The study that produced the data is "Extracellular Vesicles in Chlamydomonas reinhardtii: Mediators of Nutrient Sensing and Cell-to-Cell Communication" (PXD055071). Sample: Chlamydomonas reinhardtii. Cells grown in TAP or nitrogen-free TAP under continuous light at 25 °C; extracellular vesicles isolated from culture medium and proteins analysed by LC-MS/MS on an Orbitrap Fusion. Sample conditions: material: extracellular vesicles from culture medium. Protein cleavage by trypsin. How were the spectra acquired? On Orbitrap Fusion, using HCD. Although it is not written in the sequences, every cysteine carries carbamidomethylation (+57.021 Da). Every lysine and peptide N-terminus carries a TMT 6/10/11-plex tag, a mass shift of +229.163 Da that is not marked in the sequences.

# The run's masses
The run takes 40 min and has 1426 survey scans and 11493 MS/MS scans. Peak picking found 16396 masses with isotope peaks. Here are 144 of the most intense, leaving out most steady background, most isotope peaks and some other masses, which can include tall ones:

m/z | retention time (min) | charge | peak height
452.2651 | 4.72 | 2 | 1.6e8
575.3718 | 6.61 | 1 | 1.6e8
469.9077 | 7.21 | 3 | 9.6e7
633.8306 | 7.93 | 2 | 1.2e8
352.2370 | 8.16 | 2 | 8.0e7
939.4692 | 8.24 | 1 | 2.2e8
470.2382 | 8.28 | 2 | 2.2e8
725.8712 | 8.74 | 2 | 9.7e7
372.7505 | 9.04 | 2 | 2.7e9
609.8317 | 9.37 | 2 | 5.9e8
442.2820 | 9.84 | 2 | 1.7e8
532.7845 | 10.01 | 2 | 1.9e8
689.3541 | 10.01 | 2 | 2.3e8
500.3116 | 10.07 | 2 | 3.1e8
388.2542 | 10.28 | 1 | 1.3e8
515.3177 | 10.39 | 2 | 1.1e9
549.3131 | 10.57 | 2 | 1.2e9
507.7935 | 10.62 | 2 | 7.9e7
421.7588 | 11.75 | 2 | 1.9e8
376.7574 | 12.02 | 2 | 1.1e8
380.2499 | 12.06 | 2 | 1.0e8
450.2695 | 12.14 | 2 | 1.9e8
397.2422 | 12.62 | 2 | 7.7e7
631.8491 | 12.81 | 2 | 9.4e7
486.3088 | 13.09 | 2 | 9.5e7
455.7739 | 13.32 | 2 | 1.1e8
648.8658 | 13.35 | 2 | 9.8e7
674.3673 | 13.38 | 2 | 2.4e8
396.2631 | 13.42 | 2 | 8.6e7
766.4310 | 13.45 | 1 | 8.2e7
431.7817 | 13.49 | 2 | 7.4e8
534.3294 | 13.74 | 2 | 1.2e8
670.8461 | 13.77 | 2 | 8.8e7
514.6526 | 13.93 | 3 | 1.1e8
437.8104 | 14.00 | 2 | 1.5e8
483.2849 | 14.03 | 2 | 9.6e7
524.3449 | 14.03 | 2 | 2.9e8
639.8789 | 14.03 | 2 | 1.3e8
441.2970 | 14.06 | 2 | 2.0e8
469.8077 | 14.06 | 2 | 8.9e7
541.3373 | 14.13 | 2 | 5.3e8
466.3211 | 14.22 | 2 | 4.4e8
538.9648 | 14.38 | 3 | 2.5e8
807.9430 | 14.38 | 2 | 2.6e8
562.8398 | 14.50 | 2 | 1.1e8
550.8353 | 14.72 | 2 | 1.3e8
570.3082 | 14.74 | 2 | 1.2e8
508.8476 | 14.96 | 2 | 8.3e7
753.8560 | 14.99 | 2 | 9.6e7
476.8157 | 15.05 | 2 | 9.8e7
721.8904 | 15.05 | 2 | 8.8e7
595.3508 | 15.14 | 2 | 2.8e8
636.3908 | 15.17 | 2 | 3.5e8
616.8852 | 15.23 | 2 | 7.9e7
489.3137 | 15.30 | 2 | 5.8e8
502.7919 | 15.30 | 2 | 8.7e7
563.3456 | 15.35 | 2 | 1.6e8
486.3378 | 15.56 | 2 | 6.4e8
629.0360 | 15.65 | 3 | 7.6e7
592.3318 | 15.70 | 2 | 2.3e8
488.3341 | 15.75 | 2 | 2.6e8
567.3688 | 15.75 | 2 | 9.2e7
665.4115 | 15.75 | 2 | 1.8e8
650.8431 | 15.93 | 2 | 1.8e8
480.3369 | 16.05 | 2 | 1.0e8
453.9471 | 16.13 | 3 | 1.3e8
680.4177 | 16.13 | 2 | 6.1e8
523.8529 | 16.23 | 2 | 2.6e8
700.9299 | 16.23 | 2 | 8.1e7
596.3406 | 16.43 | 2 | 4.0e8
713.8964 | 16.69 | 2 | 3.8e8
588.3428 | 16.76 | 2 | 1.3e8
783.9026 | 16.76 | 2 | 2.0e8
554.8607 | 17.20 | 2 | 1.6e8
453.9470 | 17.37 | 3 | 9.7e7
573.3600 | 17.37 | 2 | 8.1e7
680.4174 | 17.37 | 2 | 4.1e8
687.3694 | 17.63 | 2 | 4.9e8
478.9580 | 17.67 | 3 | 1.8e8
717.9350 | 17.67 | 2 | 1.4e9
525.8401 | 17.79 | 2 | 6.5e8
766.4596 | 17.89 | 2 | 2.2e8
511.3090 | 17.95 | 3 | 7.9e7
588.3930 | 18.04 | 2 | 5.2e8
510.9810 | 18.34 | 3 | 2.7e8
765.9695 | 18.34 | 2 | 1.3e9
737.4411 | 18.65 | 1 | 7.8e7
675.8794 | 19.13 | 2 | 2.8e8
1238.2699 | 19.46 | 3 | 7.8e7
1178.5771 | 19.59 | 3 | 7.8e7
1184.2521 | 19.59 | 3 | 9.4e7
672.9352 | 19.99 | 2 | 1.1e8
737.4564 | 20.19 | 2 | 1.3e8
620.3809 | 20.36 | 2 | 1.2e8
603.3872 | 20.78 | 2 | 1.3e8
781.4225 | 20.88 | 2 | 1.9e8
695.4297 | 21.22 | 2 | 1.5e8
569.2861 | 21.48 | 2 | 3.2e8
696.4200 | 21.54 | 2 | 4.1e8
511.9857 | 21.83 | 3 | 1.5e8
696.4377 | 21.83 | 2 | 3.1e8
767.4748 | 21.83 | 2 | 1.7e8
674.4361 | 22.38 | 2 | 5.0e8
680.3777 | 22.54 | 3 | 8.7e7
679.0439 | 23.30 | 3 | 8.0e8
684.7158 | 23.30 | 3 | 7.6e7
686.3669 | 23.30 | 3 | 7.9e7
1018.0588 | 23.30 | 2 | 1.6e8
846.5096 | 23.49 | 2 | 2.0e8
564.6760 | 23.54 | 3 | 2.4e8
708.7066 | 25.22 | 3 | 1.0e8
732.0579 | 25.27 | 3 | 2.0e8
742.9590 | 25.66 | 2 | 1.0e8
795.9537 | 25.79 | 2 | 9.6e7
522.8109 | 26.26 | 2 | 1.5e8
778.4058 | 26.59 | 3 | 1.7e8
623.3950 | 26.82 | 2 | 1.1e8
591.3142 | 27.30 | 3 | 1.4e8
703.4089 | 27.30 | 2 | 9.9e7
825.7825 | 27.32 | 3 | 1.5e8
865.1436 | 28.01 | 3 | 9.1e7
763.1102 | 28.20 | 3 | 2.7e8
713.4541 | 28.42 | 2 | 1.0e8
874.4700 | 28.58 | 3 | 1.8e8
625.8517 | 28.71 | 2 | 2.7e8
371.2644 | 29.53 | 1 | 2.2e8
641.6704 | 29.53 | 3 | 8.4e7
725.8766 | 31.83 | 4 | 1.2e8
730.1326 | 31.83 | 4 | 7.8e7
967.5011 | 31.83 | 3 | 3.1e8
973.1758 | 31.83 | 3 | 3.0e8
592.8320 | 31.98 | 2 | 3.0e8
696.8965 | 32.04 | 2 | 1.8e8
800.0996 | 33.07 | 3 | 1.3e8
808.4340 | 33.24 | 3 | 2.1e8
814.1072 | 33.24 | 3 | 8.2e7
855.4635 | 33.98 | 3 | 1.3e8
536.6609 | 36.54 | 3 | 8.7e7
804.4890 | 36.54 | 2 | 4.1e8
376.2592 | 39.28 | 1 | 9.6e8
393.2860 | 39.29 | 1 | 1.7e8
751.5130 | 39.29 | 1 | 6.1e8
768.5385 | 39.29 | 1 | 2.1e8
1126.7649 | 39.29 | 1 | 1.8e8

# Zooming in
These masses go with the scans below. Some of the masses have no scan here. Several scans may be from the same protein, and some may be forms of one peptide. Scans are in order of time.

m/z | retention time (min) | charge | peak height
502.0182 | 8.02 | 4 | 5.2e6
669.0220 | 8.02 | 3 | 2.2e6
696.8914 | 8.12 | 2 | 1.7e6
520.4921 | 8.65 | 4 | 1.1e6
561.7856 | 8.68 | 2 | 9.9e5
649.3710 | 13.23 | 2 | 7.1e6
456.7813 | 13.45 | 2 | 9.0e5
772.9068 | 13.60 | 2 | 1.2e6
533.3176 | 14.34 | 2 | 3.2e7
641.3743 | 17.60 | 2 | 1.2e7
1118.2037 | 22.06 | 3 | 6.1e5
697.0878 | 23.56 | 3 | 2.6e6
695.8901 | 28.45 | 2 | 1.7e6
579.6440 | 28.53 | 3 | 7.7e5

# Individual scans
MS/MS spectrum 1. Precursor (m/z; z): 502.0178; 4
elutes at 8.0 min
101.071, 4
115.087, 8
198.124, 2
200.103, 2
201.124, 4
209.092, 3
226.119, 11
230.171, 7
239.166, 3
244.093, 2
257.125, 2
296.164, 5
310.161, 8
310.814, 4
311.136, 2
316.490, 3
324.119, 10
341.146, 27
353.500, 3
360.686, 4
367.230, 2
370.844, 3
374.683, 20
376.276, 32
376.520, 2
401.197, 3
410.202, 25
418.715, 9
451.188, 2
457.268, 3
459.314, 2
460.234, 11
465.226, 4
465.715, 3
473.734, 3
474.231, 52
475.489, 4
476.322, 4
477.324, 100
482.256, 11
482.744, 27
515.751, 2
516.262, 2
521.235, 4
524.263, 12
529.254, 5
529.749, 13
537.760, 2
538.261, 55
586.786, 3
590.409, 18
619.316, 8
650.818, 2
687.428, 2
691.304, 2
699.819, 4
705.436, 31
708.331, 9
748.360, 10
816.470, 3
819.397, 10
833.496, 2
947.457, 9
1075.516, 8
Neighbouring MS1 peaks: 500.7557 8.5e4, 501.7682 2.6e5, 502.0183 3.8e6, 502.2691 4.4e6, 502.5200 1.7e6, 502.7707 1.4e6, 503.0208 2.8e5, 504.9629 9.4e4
Labelled peaks: Q immonium (101.071), internal QP-CO (198.124), internal AQ (200.103), internal QP (226.119), tag ion (230.171), y2++ (239.166), internal QD (244.093), internal QQ (257.125), b3++ (310.161), b6+++ (316.490), internal PQD (341.146), b1 (367.230), b4++ (374.683), y1 (376.276), b5-H2O++ (401.197), b5++ (410.202), y6-NH3++ (457.268), y2-H2O (459.314), b6-H2O++ (465.226), b6-NH3++ (465.715), b6++ (474.231), y2 (477.324), b2 (482.256), b7-H2O++ (529.254), b7-NH3++ (529.749), b7++ (538.261), b8++ (586.786), y3 (590.409), b3 (619.316), b9++ (650.818), y4-H2O (687.428), b10-NH3++ (699.819), y4 (705.436), b10++ (708.331), b4 (748.360), y5-NH3 (816.470), b5 (819.397), y5 (833.496), b6 (947.457), b7 (1075.516)
Plausible peptides:
1. HDHEAQQPQDITK: 99%

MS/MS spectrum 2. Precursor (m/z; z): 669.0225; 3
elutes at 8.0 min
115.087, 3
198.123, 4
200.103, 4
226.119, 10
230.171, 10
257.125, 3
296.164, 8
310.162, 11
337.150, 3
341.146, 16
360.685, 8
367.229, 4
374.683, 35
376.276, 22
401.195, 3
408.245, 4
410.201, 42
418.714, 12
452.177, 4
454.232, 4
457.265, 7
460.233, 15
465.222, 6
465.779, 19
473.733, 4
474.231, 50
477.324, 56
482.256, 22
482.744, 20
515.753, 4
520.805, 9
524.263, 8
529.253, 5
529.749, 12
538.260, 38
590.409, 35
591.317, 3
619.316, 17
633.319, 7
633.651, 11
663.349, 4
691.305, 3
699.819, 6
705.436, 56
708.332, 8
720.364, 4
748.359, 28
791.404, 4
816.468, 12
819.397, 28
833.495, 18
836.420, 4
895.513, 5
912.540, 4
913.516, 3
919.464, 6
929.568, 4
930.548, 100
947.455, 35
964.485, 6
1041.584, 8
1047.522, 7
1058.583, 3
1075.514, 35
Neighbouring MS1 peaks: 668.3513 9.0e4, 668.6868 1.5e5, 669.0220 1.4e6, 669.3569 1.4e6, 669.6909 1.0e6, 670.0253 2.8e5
The same neutral mass as scan 1, in a different charge state and at about the same time. Recurring here: scan 1's b7, b7++, b10++, y1, y2, y3, y4 and y5.
Labelled peaks: internal QP-CO (198.123), internal AQ (200.103), internal QP (226.119), tag ion (230.171), internal QQ (257.125), b3++ (310.162), internal PQD (341.146), b1 (367.229), b4++ (374.683), y1 (376.276), b5-H2O++ (401.195), y5-H2O++ (408.245), b5++ (410.201), internal PQDI (454.232), y6-NH3++ (457.265), b6-H2O++ (465.222), y6++ (465.779), b6++ (474.231), y2 (477.324), b2 (482.256), y7-H2O++ (520.805), b7-H2O++ (529.253), b7-NH3++ (529.749), b7++ (538.260), y3 (590.409), a3 (591.317), b3 (619.316), parent-NH3+++ (663.349), b10-NH3++ (699.819), y4 (705.436), b10++ (708.332), a4 (720.364), b4 (748.359), a5 (791.404), y5-NH3 (816.468), b5 (819.397), y5 (833.495), y6-H2O (912.540), y6-NH3 (913.516), a6 (919.464), y6 (930.548), b6 (947.455), y7-NH3 (1041.584), a7 (1047.522), b7 (1075.514)
Plausible peptides:
1. HDHEAQQPQDITK: 99%

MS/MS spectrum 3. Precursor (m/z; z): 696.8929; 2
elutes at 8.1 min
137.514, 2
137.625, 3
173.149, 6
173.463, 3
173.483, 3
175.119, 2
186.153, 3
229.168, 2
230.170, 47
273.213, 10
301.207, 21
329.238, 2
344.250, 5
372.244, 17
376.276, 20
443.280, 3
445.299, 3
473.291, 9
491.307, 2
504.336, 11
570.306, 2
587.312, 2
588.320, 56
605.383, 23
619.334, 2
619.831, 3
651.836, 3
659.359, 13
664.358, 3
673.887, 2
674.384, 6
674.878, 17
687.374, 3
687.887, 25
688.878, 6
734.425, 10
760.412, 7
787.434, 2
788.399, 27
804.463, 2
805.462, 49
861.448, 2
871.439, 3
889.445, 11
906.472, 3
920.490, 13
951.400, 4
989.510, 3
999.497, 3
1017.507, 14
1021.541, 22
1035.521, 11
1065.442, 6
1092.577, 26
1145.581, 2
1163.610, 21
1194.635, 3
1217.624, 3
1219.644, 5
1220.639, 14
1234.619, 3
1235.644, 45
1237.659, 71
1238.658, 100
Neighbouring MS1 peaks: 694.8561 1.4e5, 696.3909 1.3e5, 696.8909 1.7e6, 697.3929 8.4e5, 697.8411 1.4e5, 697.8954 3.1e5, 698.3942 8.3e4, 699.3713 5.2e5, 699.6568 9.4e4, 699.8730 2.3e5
Labelled peaks: tag ion (230.170), a1 (273.213), b1 (301.207), a2 (344.250), b2 (372.244), y1 (376.276), a3 (445.299), b3 (473.291), y2 (504.336), b4-H2O (570.306), b4 (588.320), y3 (605.383), b5 (659.359), parent-H2O++ (687.887), y4 (734.425), b6 (788.399), y5 (805.462), a7 (861.448), b7-H2O (871.439), b7 (889.445), y6 (920.490), a8 (989.510), b8-H2O (999.497), b8 (1017.507), y7 (1021.541), y8 (1092.577)
Plausible peptides:
1. AATDAETQK: 99%

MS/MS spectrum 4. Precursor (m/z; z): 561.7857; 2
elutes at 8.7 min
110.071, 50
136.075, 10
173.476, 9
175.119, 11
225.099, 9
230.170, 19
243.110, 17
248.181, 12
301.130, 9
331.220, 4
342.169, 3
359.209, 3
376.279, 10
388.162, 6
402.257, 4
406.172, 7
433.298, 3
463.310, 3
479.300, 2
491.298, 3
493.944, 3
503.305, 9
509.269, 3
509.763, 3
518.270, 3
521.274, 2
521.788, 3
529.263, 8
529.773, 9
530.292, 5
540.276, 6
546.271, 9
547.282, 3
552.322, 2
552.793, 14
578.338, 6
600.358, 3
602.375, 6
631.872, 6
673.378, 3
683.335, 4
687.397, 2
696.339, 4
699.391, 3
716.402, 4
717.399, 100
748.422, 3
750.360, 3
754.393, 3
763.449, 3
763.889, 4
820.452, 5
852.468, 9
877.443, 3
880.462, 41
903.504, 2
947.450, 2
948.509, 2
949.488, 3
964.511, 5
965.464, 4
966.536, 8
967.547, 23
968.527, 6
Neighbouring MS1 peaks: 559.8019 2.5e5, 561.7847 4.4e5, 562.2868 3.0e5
Labelled peaks: H immonium (110.071), Y immonium (136.075), y2-H2O (225.099), tag ion (230.170), y2 (243.110), internal YH (301.130), b1 (331.220), y3-H2O (388.162), b2 (402.257), y3 (406.172), b3 (503.305), b7++ (509.269), b4 (602.375), b5-H2O (699.391), b5 (717.399), a6 (852.468), b6 (880.462)
Plausible peptides:
1. TATVDYHS: 99%

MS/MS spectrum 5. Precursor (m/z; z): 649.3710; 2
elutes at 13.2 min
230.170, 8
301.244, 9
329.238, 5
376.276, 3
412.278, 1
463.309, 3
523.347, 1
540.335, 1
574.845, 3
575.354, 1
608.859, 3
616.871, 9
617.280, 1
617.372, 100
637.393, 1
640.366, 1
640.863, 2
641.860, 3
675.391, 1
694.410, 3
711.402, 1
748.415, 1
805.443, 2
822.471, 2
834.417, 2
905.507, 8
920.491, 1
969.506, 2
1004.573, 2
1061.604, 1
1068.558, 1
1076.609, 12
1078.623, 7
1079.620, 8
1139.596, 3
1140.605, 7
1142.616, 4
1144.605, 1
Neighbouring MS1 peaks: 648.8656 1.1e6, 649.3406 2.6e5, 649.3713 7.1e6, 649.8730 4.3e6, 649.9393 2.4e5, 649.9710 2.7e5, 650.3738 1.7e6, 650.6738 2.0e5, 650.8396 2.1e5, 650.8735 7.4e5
Labelled peaks: tag ion (230.170), a1 (301.244), b1 (329.238), y1 (376.276), b2-CH4SO (412.278), y2 (523.347), b3-CH4SO (540.335), parent-CH4SO++ (617.372), y3 (637.393), parent-H2O++ (640.366), parent-NH3++ (640.863), y4 (694.410), b5-CH4SO (711.402), y5-NH3 (805.443), y5 (822.471), y6-CH4SO (905.507), y6 (969.506)
Plausible peptides:
1. VM(+15.99)QGNFK: 90%

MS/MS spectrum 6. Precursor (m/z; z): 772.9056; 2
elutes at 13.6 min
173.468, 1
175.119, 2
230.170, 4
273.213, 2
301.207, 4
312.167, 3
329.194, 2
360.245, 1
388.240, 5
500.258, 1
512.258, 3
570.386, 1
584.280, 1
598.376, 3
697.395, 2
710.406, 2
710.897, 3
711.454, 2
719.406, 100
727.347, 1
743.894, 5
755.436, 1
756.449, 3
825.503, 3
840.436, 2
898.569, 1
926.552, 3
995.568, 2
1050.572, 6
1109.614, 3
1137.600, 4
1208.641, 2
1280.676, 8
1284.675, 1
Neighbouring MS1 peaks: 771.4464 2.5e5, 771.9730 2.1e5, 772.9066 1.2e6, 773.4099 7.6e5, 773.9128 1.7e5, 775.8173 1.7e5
Labelled peaks: -
Plausible peptides: unidentified

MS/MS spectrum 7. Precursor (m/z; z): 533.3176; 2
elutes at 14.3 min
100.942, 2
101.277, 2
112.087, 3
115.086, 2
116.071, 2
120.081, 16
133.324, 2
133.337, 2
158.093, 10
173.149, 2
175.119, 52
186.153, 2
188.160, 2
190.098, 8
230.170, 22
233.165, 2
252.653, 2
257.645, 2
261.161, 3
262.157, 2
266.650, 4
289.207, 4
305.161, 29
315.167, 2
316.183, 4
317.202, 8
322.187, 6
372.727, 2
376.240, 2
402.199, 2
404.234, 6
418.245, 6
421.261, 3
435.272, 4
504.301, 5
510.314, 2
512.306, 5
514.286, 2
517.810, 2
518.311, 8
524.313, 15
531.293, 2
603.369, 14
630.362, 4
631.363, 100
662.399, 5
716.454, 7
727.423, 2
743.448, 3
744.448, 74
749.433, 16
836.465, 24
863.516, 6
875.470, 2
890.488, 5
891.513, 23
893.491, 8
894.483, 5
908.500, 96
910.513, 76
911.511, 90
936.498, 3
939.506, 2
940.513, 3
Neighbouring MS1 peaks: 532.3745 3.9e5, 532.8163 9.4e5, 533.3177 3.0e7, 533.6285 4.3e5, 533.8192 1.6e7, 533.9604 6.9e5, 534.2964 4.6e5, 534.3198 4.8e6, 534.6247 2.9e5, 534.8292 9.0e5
Labelled peaks: R-NH3 immonium (112.087), F immonium (120.081), y1-NH3 (158.093), y1 (175.119), tag ion (230.170), internal IF-CO (233.165), internal IF (261.161), a1 (289.207), y2-NH3 (305.161), internal SQV (315.167), b1 (317.202), y2 (322.187), a2 (376.240), b2 (404.234), y3-NH3 (418.245), y3 (435.272), a3 (504.301), b3-H2O (514.286), parent-H2O++ (524.313), a4 (603.369), b4 (631.363), y5 (662.399), a5 (716.454), b5-NH3 (727.423), b5 (744.448), y6 (749.433), a6 (863.516), b6 (891.513)
Plausible peptides:
1. SSQVIFR: 65%
2. none of these: 35%

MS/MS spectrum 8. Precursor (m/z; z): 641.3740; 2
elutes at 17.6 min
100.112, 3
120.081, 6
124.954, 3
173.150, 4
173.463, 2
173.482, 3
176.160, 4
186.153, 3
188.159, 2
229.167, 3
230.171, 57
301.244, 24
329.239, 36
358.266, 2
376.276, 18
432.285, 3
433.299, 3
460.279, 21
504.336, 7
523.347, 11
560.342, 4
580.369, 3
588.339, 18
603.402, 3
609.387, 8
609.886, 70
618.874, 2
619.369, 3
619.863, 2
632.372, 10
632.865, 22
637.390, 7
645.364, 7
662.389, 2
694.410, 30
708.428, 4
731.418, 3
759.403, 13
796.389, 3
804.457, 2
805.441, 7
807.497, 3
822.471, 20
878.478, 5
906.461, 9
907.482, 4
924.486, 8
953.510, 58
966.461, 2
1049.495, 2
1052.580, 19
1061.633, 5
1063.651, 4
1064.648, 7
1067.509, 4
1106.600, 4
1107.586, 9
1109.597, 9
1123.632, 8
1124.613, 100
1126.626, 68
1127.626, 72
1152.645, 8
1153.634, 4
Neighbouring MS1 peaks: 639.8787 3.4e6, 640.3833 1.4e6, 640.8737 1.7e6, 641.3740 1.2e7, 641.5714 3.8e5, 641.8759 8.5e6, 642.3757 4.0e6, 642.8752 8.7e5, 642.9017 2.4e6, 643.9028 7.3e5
Relative to scan 5, the neutral mass is about 15.99 Da lighter. Shared peaks include scan 5's b1, y1, y2, y3, y4 and y5. Shifted by that mass: that scan's y6 to 953.510.
Labelled peaks: F immonium (120.081), tag ion (230.171), a1 (301.244), b1 (329.239), y1-H2O (358.266), y1 (376.276), a2 (432.285), b2 (460.279), y2 (523.347), a3 (560.342), b3 (588.339), parent-H2O++ (632.372), parent-NH3++ (632.865), y3 (637.390), b4 (645.364), y4 (694.410), b5 (759.403), y5-NH3 (805.441), y5 (822.471), y6 (953.510)
Plausible peptides:
1. VMQGNFK: 99%

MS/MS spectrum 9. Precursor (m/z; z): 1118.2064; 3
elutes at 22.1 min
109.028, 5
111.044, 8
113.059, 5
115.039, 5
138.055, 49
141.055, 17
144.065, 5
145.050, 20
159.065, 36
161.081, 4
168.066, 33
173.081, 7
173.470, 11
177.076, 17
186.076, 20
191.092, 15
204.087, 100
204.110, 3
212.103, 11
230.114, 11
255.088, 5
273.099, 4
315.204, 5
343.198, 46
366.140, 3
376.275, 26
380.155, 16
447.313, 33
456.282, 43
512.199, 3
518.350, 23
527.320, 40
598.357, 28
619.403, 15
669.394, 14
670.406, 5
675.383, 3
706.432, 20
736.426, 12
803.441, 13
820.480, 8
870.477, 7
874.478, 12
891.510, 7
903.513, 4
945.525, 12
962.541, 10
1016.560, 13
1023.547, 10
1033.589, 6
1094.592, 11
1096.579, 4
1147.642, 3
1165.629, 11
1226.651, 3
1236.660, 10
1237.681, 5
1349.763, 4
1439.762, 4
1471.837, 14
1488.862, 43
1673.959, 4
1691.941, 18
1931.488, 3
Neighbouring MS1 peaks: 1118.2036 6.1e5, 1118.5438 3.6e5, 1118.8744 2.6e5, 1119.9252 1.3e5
Labelled peaks: -
Plausible peptides: not identified

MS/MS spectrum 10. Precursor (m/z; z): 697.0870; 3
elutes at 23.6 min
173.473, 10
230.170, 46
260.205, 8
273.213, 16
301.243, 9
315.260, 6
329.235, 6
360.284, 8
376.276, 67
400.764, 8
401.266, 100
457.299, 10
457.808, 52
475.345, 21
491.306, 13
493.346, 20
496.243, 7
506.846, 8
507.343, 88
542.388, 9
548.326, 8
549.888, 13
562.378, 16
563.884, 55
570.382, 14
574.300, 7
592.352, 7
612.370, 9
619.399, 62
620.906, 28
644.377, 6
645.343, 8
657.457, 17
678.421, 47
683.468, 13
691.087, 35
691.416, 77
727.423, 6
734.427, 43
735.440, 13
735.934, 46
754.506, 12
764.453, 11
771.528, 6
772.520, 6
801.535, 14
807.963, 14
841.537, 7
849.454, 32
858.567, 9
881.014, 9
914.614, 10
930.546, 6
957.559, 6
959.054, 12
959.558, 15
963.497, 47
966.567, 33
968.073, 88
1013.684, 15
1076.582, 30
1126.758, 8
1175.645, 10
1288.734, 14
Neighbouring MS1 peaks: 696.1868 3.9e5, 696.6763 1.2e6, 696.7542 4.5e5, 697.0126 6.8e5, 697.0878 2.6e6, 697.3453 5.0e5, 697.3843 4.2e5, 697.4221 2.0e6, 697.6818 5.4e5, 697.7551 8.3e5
Labelled peaks: tag ion (230.170), a1 (301.243), y1 (376.276), b3++ (401.266), b4++ (457.808), y2 (475.345), b5++ (507.343), y3 (562.378), b6++ (563.884), y4 (619.399), b7++ (620.906), b8++ (678.421), parent-H2O+++ (691.087), parent-NH3+++ (691.416), b9-NH3++ (727.423), y5 (734.427), b9++ (735.934), b11++ (807.963), y6 (849.454), y12++ (881.014), b4 (914.614), y7 (963.497), b5 (1013.684), y8 (1076.582), b6 (1126.758), y9 (1175.645), y10 (1288.734)
Plausible peptides:
1. VKDIVLNDDGSVK: 99%

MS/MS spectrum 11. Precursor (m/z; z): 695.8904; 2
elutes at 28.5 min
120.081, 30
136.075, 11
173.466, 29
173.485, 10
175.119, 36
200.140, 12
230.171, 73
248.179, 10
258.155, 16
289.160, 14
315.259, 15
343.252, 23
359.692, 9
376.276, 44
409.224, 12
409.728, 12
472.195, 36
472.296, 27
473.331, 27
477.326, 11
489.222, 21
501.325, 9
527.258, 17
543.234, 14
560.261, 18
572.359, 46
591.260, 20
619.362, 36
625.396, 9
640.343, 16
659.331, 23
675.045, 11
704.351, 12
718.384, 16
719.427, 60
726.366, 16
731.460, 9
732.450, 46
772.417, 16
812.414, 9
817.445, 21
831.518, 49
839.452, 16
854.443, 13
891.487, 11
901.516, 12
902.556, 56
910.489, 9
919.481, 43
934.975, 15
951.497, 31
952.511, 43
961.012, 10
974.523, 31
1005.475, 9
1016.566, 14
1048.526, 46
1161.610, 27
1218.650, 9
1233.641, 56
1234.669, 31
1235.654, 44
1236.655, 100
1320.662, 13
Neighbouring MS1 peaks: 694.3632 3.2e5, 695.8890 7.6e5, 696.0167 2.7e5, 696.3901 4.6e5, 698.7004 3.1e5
Labelled peaks: F immonium (120.081), y1 (175.119), tag ion (230.171), a1 (315.259), b1 (343.252), y4-NH3 (472.195), b2 (472.296), y4 (489.222), y5-NH3 (543.234), y5 (560.261), b3 (619.362), y6 (659.331), b4 (732.450), y7 (772.417), b5 (831.518), b6 (902.556), y8 (919.481), y9 (1048.526)
Plausible peptides:
1. LEFIVAPGCR: 98%

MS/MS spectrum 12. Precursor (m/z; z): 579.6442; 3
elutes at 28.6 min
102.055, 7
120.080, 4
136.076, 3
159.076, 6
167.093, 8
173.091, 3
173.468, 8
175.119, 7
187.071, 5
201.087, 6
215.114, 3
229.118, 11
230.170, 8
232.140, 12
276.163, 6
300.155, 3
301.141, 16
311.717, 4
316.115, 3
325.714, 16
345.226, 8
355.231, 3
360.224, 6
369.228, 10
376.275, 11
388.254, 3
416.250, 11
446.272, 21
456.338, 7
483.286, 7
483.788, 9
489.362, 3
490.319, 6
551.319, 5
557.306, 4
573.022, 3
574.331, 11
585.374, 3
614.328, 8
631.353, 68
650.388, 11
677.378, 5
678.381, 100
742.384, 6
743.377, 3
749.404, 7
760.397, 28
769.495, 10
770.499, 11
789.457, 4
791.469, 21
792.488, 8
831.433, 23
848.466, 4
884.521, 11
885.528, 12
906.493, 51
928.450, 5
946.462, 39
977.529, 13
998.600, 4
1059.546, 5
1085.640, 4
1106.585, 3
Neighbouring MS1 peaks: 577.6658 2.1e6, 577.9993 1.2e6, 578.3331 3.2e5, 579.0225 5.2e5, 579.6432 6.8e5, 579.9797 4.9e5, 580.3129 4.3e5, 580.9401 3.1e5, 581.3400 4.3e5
Labelled peaks: E immonium (102.055), Y immonium (136.076), internal DA-CO (159.076), internal AE-CO (173.091), y1 (175.119), internal DA (187.071), internal AE (201.087), y2-NH3 (215.114), internal ID (229.118), tag ion (230.170), y2 (232.140), internal IDA (300.155), internal DAE (316.115), y3 (345.226), a1 (388.254), b1 (416.250), y4 (446.272), a2 (551.319), y5-NH3 (557.306), y5 (574.331), y6-NH3 (614.328), y6 (631.353), a3 (650.388), b3 (678.381), y7-H2O (742.384), y7-NH3 (743.377), y7 (760.397), b4 (791.469), y8 (831.433), b5 (906.493), y9-H2O (928.450), y9 (946.462), b6 (977.529), y10 (1059.546)
Plausible peptides:
1. WYVIDAEGQTLGR: 99%

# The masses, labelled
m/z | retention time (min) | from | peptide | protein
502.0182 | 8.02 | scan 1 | HDHEAQQPQDITK | Uncharacterized protein (A8HWZ6)
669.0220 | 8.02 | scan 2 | HDHEAQQPQDITK | Uncharacterized protein (A8HWZ6)
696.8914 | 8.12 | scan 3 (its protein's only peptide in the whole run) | AATDAETQK | PPM-type phosphatase domain-containing protein (A8HQG8) (rests on one peptide)
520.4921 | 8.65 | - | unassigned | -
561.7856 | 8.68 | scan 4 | TATVDYHS | 60S ribosomal protein L18a (A8HN50)
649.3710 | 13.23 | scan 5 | VM(+15.99)QGNFK | 60S ribosomal protein L18a (A8HN50)
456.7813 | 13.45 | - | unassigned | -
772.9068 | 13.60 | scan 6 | unassigned | -
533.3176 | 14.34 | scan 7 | SSQVIFR (uncertain) | Pherophorin domain-containing protein (A0A2K3D8W9), if the peptide is right
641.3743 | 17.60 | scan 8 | VMQGNFK | 60S ribosomal protein L18a (A8HN50)
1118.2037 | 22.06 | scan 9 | unassigned | -
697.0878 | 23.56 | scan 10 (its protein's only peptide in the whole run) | VKDIVLNDDGSVK | PDS (rests on one peptide)
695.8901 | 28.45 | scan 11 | LEFIVAPGCR | Pherophorin domain-containing protein (A0A2K3D8W9)
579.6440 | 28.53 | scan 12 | WYVIDAEGQTLGR | Uncharacterized protein (A8HWZ6)

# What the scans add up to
- Scans 1, 2 and 12: 2 peptides of Uncharacterized protein (CHLRE_06g264350v5, A8HWZ6). These scans cover residues 76-88 and 192-204 of its 225 residues.
- Scans 4, 5 and 8: 2 peptides of 60S ribosomal protein L18a (CHLRE_01g047750v5, A8HN50). These scans cover residues 2-8 and 131-138 of its 182 residues.